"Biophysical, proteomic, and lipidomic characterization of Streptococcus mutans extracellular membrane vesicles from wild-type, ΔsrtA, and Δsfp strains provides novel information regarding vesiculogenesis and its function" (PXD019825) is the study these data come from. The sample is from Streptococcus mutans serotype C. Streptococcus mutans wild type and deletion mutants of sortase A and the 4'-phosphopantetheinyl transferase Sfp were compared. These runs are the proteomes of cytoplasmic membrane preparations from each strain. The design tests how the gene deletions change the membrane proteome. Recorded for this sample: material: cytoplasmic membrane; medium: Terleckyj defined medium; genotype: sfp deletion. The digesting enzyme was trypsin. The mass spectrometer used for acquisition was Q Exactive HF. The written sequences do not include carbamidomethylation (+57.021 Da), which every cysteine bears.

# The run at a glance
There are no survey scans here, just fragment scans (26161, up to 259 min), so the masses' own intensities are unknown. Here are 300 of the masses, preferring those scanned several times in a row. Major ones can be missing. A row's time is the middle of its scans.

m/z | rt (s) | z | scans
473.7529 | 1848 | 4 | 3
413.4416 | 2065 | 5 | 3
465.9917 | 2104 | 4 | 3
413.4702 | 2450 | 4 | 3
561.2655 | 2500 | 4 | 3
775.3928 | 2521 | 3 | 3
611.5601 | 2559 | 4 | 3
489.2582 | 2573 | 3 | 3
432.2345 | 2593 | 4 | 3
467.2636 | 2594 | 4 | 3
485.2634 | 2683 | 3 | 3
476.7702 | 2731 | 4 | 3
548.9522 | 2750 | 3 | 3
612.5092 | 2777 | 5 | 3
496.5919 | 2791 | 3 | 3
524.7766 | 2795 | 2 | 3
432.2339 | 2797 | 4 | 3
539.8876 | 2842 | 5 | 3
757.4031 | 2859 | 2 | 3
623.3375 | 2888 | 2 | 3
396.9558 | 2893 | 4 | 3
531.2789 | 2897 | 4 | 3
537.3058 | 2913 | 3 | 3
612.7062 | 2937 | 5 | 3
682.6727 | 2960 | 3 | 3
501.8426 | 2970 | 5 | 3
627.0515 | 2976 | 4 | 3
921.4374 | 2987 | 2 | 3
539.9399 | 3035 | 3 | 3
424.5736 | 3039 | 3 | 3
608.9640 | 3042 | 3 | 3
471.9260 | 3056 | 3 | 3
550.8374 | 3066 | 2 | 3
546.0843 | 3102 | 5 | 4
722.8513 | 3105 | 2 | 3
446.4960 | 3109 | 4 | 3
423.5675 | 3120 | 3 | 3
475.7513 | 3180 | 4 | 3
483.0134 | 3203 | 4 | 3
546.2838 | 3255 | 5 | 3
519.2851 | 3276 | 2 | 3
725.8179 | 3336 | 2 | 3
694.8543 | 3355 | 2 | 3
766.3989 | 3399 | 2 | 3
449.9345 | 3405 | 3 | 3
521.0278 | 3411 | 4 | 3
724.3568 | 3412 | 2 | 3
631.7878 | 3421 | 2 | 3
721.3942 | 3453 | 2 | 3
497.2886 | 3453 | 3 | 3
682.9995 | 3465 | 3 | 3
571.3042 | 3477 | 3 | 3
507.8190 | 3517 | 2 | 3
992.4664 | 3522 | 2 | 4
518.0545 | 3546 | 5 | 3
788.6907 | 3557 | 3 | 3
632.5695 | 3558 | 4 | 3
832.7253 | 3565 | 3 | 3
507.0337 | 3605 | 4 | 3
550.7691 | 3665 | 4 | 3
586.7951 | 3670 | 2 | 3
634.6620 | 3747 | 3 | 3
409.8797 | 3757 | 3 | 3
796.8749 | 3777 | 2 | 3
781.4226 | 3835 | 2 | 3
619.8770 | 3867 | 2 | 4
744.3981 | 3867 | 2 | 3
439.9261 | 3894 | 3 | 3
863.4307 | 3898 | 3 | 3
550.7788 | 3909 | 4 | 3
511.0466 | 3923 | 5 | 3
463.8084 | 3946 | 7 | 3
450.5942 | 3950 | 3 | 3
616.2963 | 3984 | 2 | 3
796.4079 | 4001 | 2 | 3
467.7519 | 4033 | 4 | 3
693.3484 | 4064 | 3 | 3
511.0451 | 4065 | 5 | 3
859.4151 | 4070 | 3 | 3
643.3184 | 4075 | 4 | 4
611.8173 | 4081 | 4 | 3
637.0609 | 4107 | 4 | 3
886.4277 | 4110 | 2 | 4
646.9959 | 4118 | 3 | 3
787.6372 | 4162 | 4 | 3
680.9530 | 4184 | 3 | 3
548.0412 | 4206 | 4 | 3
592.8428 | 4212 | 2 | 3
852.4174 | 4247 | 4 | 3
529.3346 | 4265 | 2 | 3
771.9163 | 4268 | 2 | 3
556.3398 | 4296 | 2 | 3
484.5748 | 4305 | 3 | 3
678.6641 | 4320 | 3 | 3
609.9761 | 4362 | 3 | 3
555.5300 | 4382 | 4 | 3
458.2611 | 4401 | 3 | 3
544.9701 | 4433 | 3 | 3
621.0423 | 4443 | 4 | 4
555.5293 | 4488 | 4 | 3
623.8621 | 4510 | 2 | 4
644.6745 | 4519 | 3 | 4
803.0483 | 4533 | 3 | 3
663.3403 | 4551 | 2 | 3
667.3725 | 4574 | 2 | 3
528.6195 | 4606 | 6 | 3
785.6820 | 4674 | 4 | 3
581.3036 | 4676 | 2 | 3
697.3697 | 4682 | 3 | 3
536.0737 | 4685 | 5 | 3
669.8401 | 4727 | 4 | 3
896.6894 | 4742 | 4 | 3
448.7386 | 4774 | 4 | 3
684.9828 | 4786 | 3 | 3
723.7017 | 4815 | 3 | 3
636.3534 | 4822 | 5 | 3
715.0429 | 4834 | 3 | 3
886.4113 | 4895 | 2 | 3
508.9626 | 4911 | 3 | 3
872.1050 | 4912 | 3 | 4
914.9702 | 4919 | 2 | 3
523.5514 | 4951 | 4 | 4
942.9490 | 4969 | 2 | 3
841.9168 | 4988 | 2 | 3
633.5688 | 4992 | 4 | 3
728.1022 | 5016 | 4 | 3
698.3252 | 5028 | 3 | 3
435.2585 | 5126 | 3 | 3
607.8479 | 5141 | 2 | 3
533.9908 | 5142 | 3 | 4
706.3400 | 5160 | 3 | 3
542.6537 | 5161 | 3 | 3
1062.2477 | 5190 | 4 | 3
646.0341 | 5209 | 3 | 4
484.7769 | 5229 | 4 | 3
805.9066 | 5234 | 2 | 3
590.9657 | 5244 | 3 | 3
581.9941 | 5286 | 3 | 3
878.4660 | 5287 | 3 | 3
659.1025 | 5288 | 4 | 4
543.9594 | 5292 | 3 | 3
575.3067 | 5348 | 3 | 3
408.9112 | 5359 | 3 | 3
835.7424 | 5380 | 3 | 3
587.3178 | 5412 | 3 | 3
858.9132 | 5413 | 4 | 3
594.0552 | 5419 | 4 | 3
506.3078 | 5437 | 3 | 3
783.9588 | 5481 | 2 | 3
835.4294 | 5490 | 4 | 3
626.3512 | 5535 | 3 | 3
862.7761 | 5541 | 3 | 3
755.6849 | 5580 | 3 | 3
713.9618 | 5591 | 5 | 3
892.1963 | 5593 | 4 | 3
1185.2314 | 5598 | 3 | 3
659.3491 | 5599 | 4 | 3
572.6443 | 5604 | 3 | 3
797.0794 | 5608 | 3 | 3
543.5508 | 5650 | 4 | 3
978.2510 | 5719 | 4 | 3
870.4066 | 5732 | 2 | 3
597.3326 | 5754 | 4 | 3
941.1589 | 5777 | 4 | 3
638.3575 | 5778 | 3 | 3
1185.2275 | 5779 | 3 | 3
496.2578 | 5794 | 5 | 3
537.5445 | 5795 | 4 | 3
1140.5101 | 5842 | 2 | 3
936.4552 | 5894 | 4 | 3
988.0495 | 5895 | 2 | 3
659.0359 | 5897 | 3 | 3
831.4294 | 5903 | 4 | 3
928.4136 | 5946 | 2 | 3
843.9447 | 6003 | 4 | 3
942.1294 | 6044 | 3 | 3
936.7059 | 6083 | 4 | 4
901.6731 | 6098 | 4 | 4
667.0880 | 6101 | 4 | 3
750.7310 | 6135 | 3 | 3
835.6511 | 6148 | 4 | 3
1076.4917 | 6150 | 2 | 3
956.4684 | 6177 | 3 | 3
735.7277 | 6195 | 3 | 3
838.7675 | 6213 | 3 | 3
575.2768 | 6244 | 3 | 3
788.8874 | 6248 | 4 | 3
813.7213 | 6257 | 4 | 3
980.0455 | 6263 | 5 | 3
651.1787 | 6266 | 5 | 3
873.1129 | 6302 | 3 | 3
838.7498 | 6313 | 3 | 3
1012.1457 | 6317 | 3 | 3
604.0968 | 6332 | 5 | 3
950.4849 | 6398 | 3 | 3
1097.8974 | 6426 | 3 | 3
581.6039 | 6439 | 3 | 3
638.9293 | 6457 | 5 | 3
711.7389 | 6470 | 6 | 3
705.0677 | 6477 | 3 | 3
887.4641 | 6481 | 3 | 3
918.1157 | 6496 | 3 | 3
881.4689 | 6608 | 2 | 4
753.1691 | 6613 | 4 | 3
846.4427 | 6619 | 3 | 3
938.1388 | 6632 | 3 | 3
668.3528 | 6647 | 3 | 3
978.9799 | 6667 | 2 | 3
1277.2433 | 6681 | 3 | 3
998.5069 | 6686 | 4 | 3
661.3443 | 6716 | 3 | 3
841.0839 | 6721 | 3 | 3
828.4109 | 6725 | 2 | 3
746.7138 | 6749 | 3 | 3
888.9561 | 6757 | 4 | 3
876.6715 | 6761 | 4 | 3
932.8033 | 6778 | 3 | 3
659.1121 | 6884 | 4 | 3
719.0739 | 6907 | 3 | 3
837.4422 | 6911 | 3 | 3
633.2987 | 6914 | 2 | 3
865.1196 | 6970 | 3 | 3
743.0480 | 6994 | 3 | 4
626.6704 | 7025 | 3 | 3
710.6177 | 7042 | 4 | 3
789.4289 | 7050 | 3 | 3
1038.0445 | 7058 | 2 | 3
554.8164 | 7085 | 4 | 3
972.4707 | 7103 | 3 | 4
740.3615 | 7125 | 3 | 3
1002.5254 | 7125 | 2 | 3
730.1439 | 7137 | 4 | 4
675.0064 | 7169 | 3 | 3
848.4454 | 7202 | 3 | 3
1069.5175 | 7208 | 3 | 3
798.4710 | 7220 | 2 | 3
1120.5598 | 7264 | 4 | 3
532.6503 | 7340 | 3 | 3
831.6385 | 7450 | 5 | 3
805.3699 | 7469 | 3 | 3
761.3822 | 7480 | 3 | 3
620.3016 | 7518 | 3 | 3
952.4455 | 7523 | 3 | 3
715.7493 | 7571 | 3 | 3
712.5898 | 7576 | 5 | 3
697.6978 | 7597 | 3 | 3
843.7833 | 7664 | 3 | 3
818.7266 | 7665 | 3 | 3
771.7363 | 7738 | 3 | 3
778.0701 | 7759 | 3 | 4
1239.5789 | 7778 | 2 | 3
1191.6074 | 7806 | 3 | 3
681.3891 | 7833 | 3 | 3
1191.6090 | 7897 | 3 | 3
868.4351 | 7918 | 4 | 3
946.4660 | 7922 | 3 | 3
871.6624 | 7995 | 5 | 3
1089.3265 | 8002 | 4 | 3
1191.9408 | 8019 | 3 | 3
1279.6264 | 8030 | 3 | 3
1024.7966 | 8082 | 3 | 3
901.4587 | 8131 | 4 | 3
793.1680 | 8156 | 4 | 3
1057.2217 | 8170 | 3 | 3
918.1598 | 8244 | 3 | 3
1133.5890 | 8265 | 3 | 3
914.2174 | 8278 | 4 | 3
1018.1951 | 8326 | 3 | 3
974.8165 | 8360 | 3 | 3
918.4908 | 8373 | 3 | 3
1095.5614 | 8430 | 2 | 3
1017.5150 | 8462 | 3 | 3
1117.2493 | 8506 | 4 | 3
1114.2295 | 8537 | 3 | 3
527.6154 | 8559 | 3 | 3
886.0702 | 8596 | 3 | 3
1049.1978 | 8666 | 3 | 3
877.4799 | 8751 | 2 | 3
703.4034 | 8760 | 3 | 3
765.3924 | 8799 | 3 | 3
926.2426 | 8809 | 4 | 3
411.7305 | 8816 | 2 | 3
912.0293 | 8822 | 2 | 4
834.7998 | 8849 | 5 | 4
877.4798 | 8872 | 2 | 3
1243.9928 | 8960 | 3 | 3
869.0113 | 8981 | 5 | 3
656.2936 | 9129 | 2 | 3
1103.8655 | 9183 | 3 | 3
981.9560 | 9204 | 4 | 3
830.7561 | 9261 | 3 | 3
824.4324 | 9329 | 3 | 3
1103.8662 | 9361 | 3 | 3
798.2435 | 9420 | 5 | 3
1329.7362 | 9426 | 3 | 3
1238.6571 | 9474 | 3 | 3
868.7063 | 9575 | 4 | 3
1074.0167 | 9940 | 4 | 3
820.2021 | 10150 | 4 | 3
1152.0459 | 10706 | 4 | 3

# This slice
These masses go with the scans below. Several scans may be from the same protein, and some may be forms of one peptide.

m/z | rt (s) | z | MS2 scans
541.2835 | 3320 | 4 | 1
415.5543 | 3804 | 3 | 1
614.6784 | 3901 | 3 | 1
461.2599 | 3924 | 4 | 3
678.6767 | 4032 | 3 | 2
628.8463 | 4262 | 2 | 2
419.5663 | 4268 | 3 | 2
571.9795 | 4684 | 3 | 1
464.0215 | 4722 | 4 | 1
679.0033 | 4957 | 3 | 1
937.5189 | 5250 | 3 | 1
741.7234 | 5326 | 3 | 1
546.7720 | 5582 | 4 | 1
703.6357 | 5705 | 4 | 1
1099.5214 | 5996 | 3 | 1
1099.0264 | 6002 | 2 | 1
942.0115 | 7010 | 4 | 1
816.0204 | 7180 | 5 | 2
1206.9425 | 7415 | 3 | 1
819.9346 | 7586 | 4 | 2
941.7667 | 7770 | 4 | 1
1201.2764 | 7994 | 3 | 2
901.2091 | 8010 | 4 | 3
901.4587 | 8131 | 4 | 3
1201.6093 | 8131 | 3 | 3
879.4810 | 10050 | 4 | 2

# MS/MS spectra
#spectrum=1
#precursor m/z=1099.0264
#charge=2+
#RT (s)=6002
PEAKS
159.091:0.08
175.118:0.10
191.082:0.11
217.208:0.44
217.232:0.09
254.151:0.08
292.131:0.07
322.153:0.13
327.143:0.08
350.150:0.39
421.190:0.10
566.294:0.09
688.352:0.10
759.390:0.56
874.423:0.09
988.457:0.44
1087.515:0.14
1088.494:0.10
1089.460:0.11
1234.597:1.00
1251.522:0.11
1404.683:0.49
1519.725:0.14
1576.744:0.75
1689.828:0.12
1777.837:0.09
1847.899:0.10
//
Top candidate: YWASLGDGIFVNDAFGTAHR
Estimated confidence: high
Assigned peaks:
mz,ion
159.09,imm(W)
175.12,y1
322.15,a2
350.15,b2
421.19,b3
688.35,y6
759.39,y7
874.42,y8
988.46,y9
1087.52,y10
1234.60,y11
1404.68,y13
1519.73,y14
1576.74,y15
1689.83,y16
1847.90,y18

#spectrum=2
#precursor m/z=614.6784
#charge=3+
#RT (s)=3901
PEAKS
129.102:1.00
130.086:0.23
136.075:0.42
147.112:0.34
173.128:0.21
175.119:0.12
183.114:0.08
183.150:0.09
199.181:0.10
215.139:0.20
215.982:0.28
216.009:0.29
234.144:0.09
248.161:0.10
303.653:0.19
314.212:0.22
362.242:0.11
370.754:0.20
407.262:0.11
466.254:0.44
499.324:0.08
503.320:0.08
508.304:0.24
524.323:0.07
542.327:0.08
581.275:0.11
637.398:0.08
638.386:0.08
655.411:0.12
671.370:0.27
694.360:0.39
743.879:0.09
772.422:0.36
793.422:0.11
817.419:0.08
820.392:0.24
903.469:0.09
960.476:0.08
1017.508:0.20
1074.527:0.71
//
Top candidate: KADKVLIGGGMTYTFLK
Estimated confidence: high
Assigned peaks:
mz,ion
129.10,y1-H2O
130.09,y1-NH3
136.08,imm(Y)
147.11,y1
183.11,b2-NH3
407.26,y3
508.30,y4
524.32,b5-H2O
542.33,b5
637.40,b6-H2O
638.39,b6-NH3
655.41,b6
671.37,y5
772.42,y6
903.47,y7
960.48,y8
1017.51,y9
1074.53,y10

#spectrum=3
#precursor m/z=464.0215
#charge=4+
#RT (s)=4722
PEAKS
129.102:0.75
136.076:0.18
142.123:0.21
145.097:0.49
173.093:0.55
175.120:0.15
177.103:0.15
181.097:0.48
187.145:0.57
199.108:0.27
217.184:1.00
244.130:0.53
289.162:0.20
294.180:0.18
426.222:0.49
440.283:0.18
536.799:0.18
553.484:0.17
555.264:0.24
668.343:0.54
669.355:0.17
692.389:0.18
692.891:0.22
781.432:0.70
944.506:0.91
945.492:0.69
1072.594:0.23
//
Top candidate: ITAALPTIKYIIEHGGR
Estimated confidence: high
Assigned peaks:
mz,ion
136.08,imm(Y)
145.10,int. TA-CO
173.09,int. TA
175.12,y1
181.10,int. PT-H2O
187.15,a2
199.11,int. PT
244.13,int. TAA
289.16,y3
426.22,y4
536.80,y9(2+)
555.26,y5
668.34,y6
692.39,y12(2+)
692.89,y12(2+) 13C
781.43,y7
1072.59,y9

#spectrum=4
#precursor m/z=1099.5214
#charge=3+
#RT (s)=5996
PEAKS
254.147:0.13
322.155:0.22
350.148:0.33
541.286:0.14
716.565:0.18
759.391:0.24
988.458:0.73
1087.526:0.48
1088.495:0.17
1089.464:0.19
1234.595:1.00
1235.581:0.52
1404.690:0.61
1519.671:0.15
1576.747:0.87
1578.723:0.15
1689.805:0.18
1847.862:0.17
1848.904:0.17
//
Top candidate: ESKN[Deamidated]DPELGKYWASLGDGIFVNDAFGTAHR with an M+1 precursor
Estimated confidence: medium
Other candidates: ESKNDPELGKYWASLGDGIFVNDAFGTAHR with an M+2 precursor (very low)
Deamidation and a 13C precursor both add about 1 Da.
Assigned peaks (first sequence):
mz,ion
322.16,int. YW-CO
350.15,int. YW
541.29,y5
759.39,y7
988.46,y9
1087.53,y10
1234.60,y11
1404.69,y13
1576.75,y15

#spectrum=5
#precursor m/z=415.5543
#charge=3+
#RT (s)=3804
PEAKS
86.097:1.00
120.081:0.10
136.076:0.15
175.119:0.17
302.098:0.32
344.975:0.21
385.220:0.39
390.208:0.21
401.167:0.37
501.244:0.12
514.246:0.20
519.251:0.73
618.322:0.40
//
Top candidate: N[Deamidated]GEVLLVENTR
Estimated confidence: fairly high
Assigned peaks:
mz,ion
86.10,imm(L/I)
175.12,y1
302.10,b3
390.21,y3
401.17,b4
501.24,y4-H2O
514.25,b5
519.25,y4
618.32,y5

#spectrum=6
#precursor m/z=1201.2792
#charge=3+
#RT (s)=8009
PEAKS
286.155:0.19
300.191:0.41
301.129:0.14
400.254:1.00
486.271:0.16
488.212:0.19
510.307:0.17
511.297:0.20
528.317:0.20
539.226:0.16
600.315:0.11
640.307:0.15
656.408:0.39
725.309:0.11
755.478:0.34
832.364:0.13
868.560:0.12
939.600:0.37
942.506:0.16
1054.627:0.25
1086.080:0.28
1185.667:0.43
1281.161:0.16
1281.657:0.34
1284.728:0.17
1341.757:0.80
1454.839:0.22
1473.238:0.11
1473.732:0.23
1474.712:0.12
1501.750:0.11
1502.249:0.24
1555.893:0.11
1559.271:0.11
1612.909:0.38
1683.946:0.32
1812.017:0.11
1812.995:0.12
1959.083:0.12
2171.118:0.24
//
Top candidate: TVVWNGPMGVFENPDFQAGTIGVMDAIVKQPGVK
Estimated confidence: high
Assigned peaks:
mz,ion
286.16,int. VW
300.19,b3
301.13,int. WN
400.25,y4
486.27,b4
488.21,int. FENP
528.32,y5
600.32,b5
640.31,b6-NH3
656.41,y6
755.48,y7
868.56,y8
939.60,y9
1054.63,y10
1086.08,y21(2+)
1185.67,y11
1281.16,y24(2+)
1281.66,y24(2+) 13C
1284.73,y12
1341.76,y13
1454.84,y14
1473.24,y28(2+)
1473.73,y28(2+) 13C
1501.75,y29(2+)
1502.25,y29(2+) 13C
1555.89,y15
1612.91,y16
1683.95,y17
1812.02,y18
1959.08,y19

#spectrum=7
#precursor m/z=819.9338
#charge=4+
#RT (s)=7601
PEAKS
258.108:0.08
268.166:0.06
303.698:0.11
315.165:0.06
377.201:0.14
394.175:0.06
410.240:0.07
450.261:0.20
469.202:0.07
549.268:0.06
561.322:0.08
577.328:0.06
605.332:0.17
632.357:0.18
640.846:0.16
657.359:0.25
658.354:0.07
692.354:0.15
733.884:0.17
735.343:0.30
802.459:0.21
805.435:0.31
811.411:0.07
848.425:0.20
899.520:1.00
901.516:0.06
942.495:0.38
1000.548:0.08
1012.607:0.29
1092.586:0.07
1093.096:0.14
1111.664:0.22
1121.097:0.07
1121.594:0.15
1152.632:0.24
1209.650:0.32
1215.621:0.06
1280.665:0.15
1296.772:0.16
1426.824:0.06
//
Top candidate: ADKFSWISTGGGASMELLEGKVLPGLAALTEK
Estimated confidence: fairly high
Assigned peaks:
mz,ion
268.17,int. LPG
315.17,b3
377.20,y3
410.24,int. PGLAA
450.26,y9(2+)
549.27,b5
561.32,y5
632.36,y6
735.34,b6
802.46,y8
848.43,b7
899.52,y9
1012.61,y10
1092.59,y22(2+)
1093.10,y22(2+) 13C
1111.66,y11
1121.10,y23(2+)
1121.59,y23(2+) 13C
1296.77,y13

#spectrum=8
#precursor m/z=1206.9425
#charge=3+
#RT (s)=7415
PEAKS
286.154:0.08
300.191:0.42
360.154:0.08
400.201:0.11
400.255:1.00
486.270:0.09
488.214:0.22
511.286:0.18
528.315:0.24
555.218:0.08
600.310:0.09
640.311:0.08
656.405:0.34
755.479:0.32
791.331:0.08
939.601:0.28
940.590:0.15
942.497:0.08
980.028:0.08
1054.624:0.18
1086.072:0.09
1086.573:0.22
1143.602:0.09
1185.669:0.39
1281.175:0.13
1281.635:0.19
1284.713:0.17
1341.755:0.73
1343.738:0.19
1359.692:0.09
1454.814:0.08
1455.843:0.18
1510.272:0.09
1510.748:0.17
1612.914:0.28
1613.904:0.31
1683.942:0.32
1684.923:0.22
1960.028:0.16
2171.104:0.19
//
Relative to scan 6, the neutral mass is about 16.99 Da heavier. Recurring here: scan 6's y10, y11, y12, y13, y14, y16, y17 and y21(2+). Shifted by that mass, divided by the ion's charge: that scan's y29(2+) to 1510.27.
Top candidate: TVVWNGPM[Oxidation]GVFEN[Deamidated]PDFQAGTIGVMDAIVKQPGVK
Estimated confidence: low
Other candidates: TVVWNGPM[Oxidation]GVFENPDFQ[Deamidated]AGTIGVMDAIVKQPGVK (very low); TVVWNGPM[Oxidation]GVFENPDFQAGTIGVMDAIVKQPGVK with an M+1 precursor (very low)
Assigned peaks (first sequence):
mz,ion
286.15,int. VW
300.19,b3
360.15,int. PDF
400.26,y4
486.27,b4
488.21,int. PDFQ
511.29,y5-NH3
528.32,y5
600.31,b5
640.31,b6-NH3
656.41,y6
755.48,y7
939.60,y9
980.03,y19(2+)
1054.62,y10
1086.07,y21(2+)
1086.57,y21(2+) 13C
1143.60,y22(2+)
1185.67,y11
1281.64,y24(2+)
1284.71,y12
1341.76,y13
1359.69,y26(2+)
1454.81,y14
1510.27,y29(2+)
1612.91,y16
1613.90,y16 13C
1683.94,y17

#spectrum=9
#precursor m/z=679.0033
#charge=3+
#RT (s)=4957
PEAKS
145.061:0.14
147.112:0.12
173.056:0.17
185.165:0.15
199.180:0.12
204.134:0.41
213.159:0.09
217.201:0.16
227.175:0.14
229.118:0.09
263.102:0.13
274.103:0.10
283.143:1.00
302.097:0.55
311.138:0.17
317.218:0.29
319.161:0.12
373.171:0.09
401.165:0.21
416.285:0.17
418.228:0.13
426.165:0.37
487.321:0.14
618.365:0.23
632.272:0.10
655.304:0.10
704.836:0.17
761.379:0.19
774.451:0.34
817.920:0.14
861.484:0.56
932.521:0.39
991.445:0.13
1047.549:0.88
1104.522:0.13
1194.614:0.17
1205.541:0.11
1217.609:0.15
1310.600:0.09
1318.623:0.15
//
Top candidate: N[Deamidated]GEVLLVENTRFEDVDGK
Estimated confidence: high
Assigned peaks:
mz,ion
145.06,a2
147.11,y1
173.06,b2
204.13,y2
274.10,a3
302.10,b3
319.16,y3
373.17,a4
401.17,b4
418.23,y4
655.30,y11(2+)
704.84,y12(2+)
761.38,y13(2+)
817.92,y14(2+)

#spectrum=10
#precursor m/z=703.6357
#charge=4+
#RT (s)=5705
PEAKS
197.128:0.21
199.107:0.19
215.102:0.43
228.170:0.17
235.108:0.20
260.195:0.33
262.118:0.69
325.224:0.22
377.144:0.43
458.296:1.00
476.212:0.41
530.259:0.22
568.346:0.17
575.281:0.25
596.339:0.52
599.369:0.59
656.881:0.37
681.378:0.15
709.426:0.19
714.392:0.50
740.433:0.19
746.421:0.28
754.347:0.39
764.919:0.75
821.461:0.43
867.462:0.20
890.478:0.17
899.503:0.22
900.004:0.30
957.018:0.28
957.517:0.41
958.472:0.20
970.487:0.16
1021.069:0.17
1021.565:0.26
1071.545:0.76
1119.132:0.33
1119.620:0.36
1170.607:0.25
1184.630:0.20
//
Top candidate: VDFNVPVKDGVITN[Deamidated]DNRITAALPTIK
Estimated confidence: high
Assigned peaks:
mz,ion
197.13,int. VP
199.11,int. PT
215.10,b2
228.17,int. VK
260.20,y2
262.12,int. FN
325.22,int. PVK
377.14,int. DFN
458.30,y4
476.21,b4
575.28,b5
596.34,int. PVKDGV
599.37,y11(2+)
656.88,y12(2+)
714.39,y13(2+)
746.42,y21(3+)
764.92,y14(2+)
821.46,y15(2+)
899.50,b8
957.02,y18(2+)
957.52,y18(2+) 13C
1021.07,y19(2+)
1021.57,y19(2+) 13C
1071.55,b10
1119.13,y21(2+)
1170.61,b11

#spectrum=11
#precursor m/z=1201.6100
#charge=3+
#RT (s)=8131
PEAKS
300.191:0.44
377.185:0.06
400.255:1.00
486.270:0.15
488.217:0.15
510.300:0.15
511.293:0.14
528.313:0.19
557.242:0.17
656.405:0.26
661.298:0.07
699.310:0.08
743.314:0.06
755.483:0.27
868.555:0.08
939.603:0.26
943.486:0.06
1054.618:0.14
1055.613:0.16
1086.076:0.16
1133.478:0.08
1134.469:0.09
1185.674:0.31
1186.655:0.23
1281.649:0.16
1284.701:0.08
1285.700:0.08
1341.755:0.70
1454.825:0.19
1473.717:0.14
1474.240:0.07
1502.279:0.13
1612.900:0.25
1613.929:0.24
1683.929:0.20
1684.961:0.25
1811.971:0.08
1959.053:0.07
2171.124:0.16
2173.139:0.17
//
Compared with scan 6, this peptide measures about 0.99 Da heavier. Recurring here: that scan's y10, y11, y13, y14, y16, y17, y19 and y21(2+). Shifted by that mass, divided by the ion's charge: that scan's y24(2+) to 1281.65, y28(2+) to 1473.72.
Top candidate: TVVWNGPMGVFEN[Deamidated]PDFQAGTIGVMDAIVKQPGVK
Estimated confidence: medium
Other candidates: TVVWNGPMGVFENPDFQAGTIGVMDAIVKQPGVK with an M+1 precursor (very low); TVVWN[Deamidated]GPMGVFENPDFQAGTIGVMDAIVKQPGVK (very low)
Assigned peaks (first sequence):
mz,ion
300.19,b3
400.26,y4
486.27,b4
511.29,y5-NH3
528.31,y5
656.41,y6
661.30,int. PMGVFE
755.48,y7
868.56,y8
939.60,y9
1054.62,y10
1055.61,y10 13C
1086.08,y21(2+)
1185.67,y11
1281.65,y24(2+)
1341.76,y13
1454.83,y14
1473.72,y28(2+)
1502.28,y29(2+)
1612.90,y16
1683.93,y17
1811.97,y18
1959.05,y19
2171.12,y21

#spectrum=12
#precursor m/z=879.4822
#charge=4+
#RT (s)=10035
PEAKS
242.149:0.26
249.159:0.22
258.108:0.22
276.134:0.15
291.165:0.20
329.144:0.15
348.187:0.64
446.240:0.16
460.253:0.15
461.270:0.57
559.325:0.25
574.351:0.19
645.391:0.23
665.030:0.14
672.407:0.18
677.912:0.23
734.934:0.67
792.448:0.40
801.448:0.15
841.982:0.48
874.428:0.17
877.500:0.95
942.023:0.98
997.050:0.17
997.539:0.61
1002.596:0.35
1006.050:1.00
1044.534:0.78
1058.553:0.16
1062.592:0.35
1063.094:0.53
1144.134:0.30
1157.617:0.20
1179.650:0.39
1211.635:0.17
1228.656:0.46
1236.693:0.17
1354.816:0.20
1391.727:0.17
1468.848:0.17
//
Top candidate: AVAGFLLENEIAYIQEAVDNPVRPFIAILGGSK
Estimated confidence: high
Assigned peaks:
mz,ion
242.15,b3
258.11,int. QE
276.13,int. AGF
291.17,y3
329.14,int. QEA
348.19,y4
446.24,b5
461.27,y5
559.33,b6
574.35,y6
645.39,y7
672.41,b7
677.91,y13(2+)
734.93,y14(2+)
792.45,y15(2+)
801.45,b8
841.98,y16(2+)
877.50,y17(2+)
942.02,y18(2+)
997.05,y19-H2O(2+)
997.54,y19-NH3(2+)
1002.60,y10
1006.05,y19(2+)
1044.53,b10
1062.59,y20(2+)
1063.09,y20(2+) 13C
1144.13,y21(2+)
1157.62,b11
1179.65,y22(2+)
1211.64,b12-NH3
1228.66,b12
1354.82,y13
1391.73,b13
1468.85,y14

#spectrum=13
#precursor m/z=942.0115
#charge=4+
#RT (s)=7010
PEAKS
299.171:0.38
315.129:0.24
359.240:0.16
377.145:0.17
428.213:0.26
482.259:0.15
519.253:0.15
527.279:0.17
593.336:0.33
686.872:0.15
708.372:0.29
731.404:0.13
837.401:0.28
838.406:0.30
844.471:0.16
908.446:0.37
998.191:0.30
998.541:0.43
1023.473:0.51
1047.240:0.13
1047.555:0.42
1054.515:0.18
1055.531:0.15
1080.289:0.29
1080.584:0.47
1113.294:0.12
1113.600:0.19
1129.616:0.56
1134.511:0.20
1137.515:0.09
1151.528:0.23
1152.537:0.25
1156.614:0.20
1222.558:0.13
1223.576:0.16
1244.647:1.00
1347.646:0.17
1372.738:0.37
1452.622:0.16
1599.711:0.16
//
Top candidate: LGQEVVFPGVTRGEQLEAAINALKN[Deamidated]GEVLLVENTR
Estimated confidence: fairly high
Assigned peaks:
mz,ion
299.17,b3
315.13,int. GQE
428.21,b4
519.25,y4
527.28,b5
686.87,y12(2+)
731.40,y6
998.19,y28(3+)
1047.24,y29(3+)
1113.29,y31(3+)
1129.62,y10
1244.65,y11
1372.74,y12

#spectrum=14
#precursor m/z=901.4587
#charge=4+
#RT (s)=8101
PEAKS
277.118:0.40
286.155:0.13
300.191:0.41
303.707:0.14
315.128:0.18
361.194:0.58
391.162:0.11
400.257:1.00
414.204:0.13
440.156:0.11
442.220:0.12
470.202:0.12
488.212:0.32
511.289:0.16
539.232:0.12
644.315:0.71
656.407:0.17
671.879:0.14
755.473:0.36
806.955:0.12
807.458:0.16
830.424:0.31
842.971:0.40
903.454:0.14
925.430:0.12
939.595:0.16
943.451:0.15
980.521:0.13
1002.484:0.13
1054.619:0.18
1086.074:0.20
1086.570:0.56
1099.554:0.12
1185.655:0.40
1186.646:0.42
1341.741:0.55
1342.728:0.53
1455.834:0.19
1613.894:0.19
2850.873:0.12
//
Top candidate: not identified

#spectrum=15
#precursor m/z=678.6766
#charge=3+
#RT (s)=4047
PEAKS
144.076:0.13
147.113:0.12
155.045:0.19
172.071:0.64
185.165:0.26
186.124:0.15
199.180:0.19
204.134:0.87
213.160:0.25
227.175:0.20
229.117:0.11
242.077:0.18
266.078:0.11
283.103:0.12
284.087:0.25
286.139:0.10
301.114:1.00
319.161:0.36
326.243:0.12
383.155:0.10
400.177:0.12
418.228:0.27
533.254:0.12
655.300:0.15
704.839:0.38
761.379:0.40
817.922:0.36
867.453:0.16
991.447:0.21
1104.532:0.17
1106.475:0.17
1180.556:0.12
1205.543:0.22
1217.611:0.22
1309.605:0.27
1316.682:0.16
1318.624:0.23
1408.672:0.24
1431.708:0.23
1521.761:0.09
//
Compared with scan 9, the neutral mass is about 0.98 Da lighter. The peaks in common include that scan's y1, y2, y3, y4, y11(2+), y12(2+), y13(2+) and y14(2+). Moved by the same mass: that scan's b2 to 172.07, b3 to 301.11.
Top candidate: NGEVLLVENTRFEDVDGK
Estimated confidence: high
Assigned peaks:
mz,ion
144.08,a2
147.11,y1
155.05,b2-NH3
172.07,b2
185.17,int. VL-CO
186.12,y2-H2O
199.18,int. LL-CO
204.13,y2
213.16,int. VL
227.18,int. LL
229.12,int. EV
283.10,b3-H2O
284.09,b3-NH3
286.14,int. GEV
301.11,b3
319.16,y3
326.24,int. VLL
383.16,b4-NH3
418.23,y4
533.25,y5
655.30,y11(2+)
704.84,y12(2+)
761.38,y13(2+)
817.92,y14(2+)
867.45,y15(2+)
1180.56,y10
1309.61,y11
1408.67,y12
1521.76,y13

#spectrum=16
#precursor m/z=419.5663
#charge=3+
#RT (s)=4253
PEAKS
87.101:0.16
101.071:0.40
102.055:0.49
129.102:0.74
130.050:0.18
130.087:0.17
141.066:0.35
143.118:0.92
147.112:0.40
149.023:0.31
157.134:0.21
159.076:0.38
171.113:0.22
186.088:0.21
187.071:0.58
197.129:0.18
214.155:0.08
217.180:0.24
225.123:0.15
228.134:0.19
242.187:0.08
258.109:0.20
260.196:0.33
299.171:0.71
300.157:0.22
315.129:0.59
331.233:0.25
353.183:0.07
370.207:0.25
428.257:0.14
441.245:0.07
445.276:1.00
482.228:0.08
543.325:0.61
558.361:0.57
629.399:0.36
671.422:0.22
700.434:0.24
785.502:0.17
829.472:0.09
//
Top candidate: GEQLEAAINALK
Estimated confidence: high
Assigned peaks:
mz,ion
101.07,imm(Q)
102.06,imm(E)
129.10,y1-H2O
130.09,y1-NH3
147.11,y1
159.08,a2
187.07,b2
242.19,y2-H2O
260.20,y2
299.17,int. AIN
315.13,b3
331.23,y3
370.21,int. AAIN
445.28,y4
558.36,y5
629.40,y6
700.43,y7
829.47,y8

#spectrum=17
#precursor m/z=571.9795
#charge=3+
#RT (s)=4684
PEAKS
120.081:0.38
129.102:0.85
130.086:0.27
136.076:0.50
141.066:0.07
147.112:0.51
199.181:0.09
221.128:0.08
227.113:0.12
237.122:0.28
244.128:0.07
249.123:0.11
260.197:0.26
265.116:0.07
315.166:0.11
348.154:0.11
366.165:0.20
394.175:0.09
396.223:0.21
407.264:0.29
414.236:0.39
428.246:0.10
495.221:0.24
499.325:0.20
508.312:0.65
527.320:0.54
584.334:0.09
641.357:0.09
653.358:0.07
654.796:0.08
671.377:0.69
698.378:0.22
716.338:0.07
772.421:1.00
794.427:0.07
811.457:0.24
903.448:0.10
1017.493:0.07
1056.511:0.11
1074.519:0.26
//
Against scan 2, the neutral mass is about 128.10 Da lighter. Recurring here: that scan's y1, y3, y4, y5, y6, y7, y9 and y10. Moved by the same mass: scan 2's b5 to 414.24 (b4 here), b6 to 527.32 (b5 here).
Top candidate: ADKVLIGGGMTYTFLK
Estimated confidence: high
Assigned peaks:
mz,ion
120.08,imm(F)
129.10,y1-H2O
130.09,y1-NH3
136.08,imm(Y)
147.11,y1
221.13,int. TF-CO
237.12,int. TY-CO
244.13,int. DK
249.12,int. TF
260.20,y2
265.12,int. TY
315.17,b3
348.15,int. TYT-H2O
366.17,int. TYT
396.22,b4-H2O
407.26,y3
414.24,b4
499.33,a5
508.31,y4
527.32,b5
653.36,y5-H2O
671.38,y5
772.42,y6
794.43,b9-NH3
811.46,b9
903.45,y7
1017.49,y9
1056.51,y10-H2O
1074.52,y10

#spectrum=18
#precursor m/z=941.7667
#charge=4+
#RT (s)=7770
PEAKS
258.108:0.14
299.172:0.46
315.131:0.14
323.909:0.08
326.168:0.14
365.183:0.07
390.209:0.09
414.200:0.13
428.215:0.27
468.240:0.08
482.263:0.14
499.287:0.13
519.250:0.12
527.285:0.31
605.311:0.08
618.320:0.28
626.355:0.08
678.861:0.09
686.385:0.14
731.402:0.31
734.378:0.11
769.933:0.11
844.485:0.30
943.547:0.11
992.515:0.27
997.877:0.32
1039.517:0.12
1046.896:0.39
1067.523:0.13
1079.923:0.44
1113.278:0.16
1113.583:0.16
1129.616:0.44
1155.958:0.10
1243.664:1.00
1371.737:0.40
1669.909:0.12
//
Compared with scan 13, this peptide measures about 0.98 Da lighter. Recurring here: that scan's b3, b4, b5, y4, y6 and y10. Shifted by that mass, divided by the ion's charge: scan 13's y11 to 1243.66, y12 to 1371.74, y12(2+) to 686.39, y28(3+) to 997.88, y29(3+) to 1046.90.
Top candidate: LGQEVVFPGVTRGEQLEAAINALKNGEVLLVENTR
Estimated confidence: fairly high
Assigned peaks:
mz,ion
258.11,int. QE
299.17,b3
315.13,int. GQE
390.21,y3
414.20,int. GQEV
428.22,b4
499.29,a5
519.25,y4
527.29,b5
618.32,y5
626.36,b6
686.39,y12(2+)
731.40,y6
769.93,y14-NH3(2+)
844.49,y7
943.55,y8
997.88,y28(3+)
1046.90,y29(3+)
1079.92,y30(3+)
1129.62,y10
1155.96,y32(3+)
1243.66,y11
1371.74,y12
1669.91,y15

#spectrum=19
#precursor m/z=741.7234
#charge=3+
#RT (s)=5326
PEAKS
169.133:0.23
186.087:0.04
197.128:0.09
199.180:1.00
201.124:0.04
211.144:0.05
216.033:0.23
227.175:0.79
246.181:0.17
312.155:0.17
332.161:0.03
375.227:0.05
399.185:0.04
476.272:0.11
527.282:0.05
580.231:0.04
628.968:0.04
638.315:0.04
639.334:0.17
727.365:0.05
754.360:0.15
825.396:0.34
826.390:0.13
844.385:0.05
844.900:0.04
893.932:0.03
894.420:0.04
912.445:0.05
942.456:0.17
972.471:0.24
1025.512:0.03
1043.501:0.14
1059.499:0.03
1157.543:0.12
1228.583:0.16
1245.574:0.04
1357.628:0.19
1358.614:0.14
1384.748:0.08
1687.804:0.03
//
Top candidate: LILPVDSKEANAFADYTEVK
Estimated confidence: high
Assigned peaks:
mz,ion
169.13,int. PV-CO
186.09,int. AN
197.13,int. PV
199.18,a2
211.14,int. LP
227.18,b2
246.18,y2
312.16,int. PVD
375.23,y3
399.19,int. PVDS
476.27,y4
527.28,int. PVDSK
639.33,y5
754.36,y6
825.40,y7
844.39,y15(2+)
893.93,y16(2+)
942.46,y17(2+)
972.47,y8
1043.50,y9
1157.54,y10
1228.58,y11
1357.63,y12

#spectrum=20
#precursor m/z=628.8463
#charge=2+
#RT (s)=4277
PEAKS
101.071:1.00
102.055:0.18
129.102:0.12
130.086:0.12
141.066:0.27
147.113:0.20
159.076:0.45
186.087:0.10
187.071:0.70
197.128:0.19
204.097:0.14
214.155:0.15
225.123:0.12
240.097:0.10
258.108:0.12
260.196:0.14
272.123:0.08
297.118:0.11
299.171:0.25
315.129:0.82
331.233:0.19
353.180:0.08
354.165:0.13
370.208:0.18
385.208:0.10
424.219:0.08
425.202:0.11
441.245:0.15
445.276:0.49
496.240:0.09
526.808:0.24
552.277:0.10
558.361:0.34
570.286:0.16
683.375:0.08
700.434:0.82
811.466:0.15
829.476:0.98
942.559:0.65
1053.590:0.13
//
Same neutral mass as scan 16, in a different charge state and at about the same time. The peaks in common include scan 16's b3, y1, y2, y3, y4, y5, y7 and y8.
Top candidate: GEQLEAAINALK
Estimated confidence: high
Assigned peaks:
mz,ion
101.07,imm(Q)
102.06,imm(E)
129.10,y1-H2O
130.09,y1-NH3
147.11,y1
159.08,a2
186.09,int. NA
187.07,b2
240.10,int. EQ-H2O
258.11,int. EQ
260.20,y2
272.12,int. EAA
297.12,b3-H2O
299.17,int. AIN
315.13,b3
331.23,y3
370.21,int. AAIN
385.21,int. LEAA
445.28,y4
526.81,y10-H2O(2+)
558.36,y5
700.43,y7
811.47,y8-H2O
829.48,y8
942.56,y9
1053.59,y10-NH3

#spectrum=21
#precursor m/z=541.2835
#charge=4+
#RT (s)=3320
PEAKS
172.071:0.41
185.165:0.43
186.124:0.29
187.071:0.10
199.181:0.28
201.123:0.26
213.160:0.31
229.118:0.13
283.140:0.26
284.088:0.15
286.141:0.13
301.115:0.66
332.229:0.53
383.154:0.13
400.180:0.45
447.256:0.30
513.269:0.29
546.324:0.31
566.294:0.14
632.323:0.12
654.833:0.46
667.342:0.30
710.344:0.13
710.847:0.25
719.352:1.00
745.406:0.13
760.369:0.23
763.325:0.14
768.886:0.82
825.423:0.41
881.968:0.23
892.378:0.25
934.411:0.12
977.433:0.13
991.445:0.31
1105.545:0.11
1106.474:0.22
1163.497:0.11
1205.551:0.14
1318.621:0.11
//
Compared with scan 15, the neutral mass is about 128.10 Da heavier. The peaks in common include scan 15's b2 and b3. Shifted by that mass, divided by the ion's charge: scan 15's y2 to 332.23 (y3 here), y3 to 447.26 (y4 here), y4 to 546.32 (y5 here), y11(2+) to 719.35 (y12(2+) here), y12(2+) to 768.89 (y13(2+) here).
Top candidate: NGEVLLVENTRFEDVDGKK
Estimated confidence: high
Assigned peaks:
mz,ion
172.07,b2
185.17,int. VL-CO
186.12,int. GK
187.07,int. GE
201.12,int. EV-CO
213.16,int. VL
229.12,int. EV
284.09,b3-NH3
286.14,int. GEV
301.12,b3
332.23,y3
383.15,b4-NH3
400.18,b4
447.26,y4
513.27,b5
546.32,y5
654.83,y11(2+)
710.34,y12-H2O(2+)
719.35,y12(2+)
760.37,y13-NH3(2+)
768.89,y13(2+)
825.42,y14(2+)
881.97,y15(2+)

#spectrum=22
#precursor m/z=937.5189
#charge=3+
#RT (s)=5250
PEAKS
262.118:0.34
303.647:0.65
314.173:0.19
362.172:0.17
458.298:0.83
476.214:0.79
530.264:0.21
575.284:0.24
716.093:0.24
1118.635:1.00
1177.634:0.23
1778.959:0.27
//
Compared with scan 10, the neutral mass is about 0.98 Da lighter. The peaks in common include scan 10's b4, b5 and y4. Moved by the same mass, divided by the ion's charge: scan 10's y21(2+) to 1118.64.
Top candidate: VDFNVPVKDGVITNDNRITAALPTIK
Estimated confidence: low
Assigned peaks:
mz,ion
262.12,int. FN
362.17,b3
458.30,y4
476.21,b4
575.28,b5
1118.64,y21(2+)

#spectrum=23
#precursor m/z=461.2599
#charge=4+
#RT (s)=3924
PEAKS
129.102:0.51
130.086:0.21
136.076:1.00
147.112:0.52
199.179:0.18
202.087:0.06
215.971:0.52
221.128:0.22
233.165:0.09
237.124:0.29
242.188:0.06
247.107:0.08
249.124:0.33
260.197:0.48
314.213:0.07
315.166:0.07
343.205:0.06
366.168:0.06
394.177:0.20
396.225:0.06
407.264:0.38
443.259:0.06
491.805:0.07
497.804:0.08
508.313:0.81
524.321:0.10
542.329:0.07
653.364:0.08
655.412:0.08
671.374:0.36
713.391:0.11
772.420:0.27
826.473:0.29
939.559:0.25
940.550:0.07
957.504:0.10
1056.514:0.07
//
The same neutral mass as scan 2, in a different charge state and at about the same time. Shared peaks include that scan's b5, b6, y1, y3, y4, y5 and y6.
Top candidate: KADKVLIGGGMTYTFLK
Estimated confidence: high
Assigned peaks:
mz,ion
129.10,y1-H2O
130.09,y1-NH3
136.08,imm(Y)
147.11,y1
221.13,int. TF-CO
242.19,y2-H2O
249.12,int. TF
260.20,y2
315.17,b3
366.17,int. TYT
407.26,y3
443.26,b4
508.31,y4
524.32,b5-H2O
542.33,b5
653.36,y5-H2O
655.41,b6
671.37,y5
772.42,y6
939.56,b10
1056.51,y10-H2O

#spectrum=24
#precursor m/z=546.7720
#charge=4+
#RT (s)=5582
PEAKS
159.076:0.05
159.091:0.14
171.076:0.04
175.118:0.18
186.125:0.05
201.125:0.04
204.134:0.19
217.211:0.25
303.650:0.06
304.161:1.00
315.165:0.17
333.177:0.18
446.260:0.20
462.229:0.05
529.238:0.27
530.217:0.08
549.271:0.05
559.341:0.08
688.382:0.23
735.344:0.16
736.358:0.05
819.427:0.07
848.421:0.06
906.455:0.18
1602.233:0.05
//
Compared with scan 7, this peptide measures about 1092.65 Da lighter. Recurring here: scan 7's b3, b5, b6 and b7.
Top candidate: ADKFSWISTGGGASMELLEGK
Estimated confidence: high
Assigned peaks:
mz,ion
159.08,a2
159.09,imm(W)
186.13,y2-H2O
204.13,y2
315.17,b3
333.18,y3
446.26,y4
462.23,b4
549.27,b5
559.34,y5
688.38,y6
735.34,b6
819.43,y7
848.42,b7
906.46,y8

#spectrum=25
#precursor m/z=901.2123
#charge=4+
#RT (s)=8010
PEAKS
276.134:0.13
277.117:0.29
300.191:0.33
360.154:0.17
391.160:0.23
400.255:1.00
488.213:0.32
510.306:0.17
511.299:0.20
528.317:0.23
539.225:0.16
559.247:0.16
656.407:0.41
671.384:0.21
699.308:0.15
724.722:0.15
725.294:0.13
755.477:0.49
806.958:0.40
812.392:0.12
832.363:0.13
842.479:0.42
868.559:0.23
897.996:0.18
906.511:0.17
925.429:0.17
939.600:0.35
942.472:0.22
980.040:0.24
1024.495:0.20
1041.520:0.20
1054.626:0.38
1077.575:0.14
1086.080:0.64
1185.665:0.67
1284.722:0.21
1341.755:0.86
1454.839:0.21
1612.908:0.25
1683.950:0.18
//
The same neutral mass as scan 6, at another charge and at about the same time. Shared peaks include scan 6's y10, y11, y12, y13, y14, y16, y17 and y21(2+).
Top candidate: TVVWNGPMGVFENPDFQAGTIGVMDAIVKQPGVK
Estimated confidence: high
Assigned peaks:
mz,ion
276.13,int. FQ
277.12,int. FE
300.19,b3
360.15,int. PDF
391.16,int. FEN
400.26,y4
488.21,int. FENP
528.32,y5
559.25,int. PDFQA
656.41,y6
671.38,y13(2+)
755.48,y7
806.96,y16(2+)
842.48,y17(2+)
868.56,y8
898.00,y18-NH3(2+)
906.51,y18(2+)
925.43,b9-NH3
939.60,y9
980.04,y19(2+)
1024.50,b10-NH3
1041.52,b10
1054.63,y10
1077.58,y21-NH3(2+)
1086.08,y21(2+)
1185.67,y11
1284.72,y12
1341.76,y13
1454.84,y14
1612.91,y16
1683.95,y17

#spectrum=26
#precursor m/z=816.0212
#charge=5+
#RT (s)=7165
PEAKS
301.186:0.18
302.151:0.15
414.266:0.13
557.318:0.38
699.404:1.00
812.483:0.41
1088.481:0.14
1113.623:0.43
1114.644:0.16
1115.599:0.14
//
Top candidate: LILPVDSKEANAFADYTEVKDTEGAAVDPGFLGLDIGPK
Estimated confidence: low
Assigned peaks:
mz,ion
301.19,y3
302.15,int. PGF
414.27,y4
557.32,y11(2+)
699.40,y7
812.48,y8
1113.62,y11

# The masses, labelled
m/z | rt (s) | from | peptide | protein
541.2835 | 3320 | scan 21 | NGEVLLVENTRFEDVDGKK | pgk
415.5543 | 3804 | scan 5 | N[Deamidated]GEVLLVENTR | pgk
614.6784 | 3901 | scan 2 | KADKVLIGGGMTYTFLK | pgk
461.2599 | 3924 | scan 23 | KADKVLIGGGMTYTFLK | pgk
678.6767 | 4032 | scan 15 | NGEVLLVENTRFEDVDGK | pgk
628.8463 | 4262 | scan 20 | GEQLEAAINALK | pgk
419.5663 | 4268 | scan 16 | GEQLEAAINALK | pgk
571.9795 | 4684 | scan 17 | ADKVLIGGGMTYTFLK | pgk
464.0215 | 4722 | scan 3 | ITAALPTIKYIIEHGGR | pgk
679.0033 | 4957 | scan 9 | N[Deamidated]GEVLLVENTRFEDVDGK | pgk
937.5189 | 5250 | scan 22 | VDFNVPVKDGVITNDNRITAALPTIK (uncertain) | pgk, if the peptide is right
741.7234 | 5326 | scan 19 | LILPVDSKEANAFADYTEVK | pgk
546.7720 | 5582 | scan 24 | ADKFSWISTGGGASMELLEGK | pgk
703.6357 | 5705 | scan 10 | VDFNVPVKDGVITN[Deamidated]DNRITAALPTIK | pgk
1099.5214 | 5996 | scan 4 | ESKN[Deamidated]DPELGKYWASLGDGIFVNDAFGTAHR with an M+1 precursor (uncertain) | pgk
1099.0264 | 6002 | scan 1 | YWASLGDGIFVNDAFGTAHR | pgk
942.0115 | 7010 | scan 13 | LGQEVVFPGVTRGEQLEAAINALKN[Deamidated]GEVLLVENTR | a variant or close relative of pgk
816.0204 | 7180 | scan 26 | LILPVDSKEANAFADYTEVKDTEGAAVDPGFLGLDIGPK (uncertain) | pgk, if the peptide is right
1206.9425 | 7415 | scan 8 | TVVWNGPM[Oxidation]GVFEN[Deamidated]PDFQAGTIGVMDAIVKQPGVK (modification uncertain) | pgk
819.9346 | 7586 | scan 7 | ADKFSWISTGGGASMELLEGKVLPGLAALTEK | pgk
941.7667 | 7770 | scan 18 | LGQEVVFPGVTRGEQLEAAINALKNGEVLLVENTR | a variant or close relative of pgk
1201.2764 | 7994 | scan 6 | TVVWNGPMGVFENPDFQAGTIGVMDAIVKQPGVK | pgk
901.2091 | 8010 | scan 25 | TVVWNGPMGVFENPDFQAGTIGVMDAIVKQPGVK | pgk
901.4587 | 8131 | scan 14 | unlabelled | -
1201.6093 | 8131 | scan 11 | TVVWNGPMGVFEN[Deamidated]PDFQAGTIGVMDAIVKQPGVK (modification uncertain) | pgk
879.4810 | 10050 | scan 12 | AVAGFLLENEIAYIQEAVDNPVRPFIAILGGSK | pgk

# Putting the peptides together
- Scans 1, 2, 3, 4, 5, 6, 7, 8, 9, 10, 11, 12, 13, 15, 16, 17, 18, 19, 20, 21, 23, 24 and 25: 16 peptides of Phosphoglycerate kinase (pgk, Q8DVV2) or of its close relatives. Scans 22 and 26 may belong here too.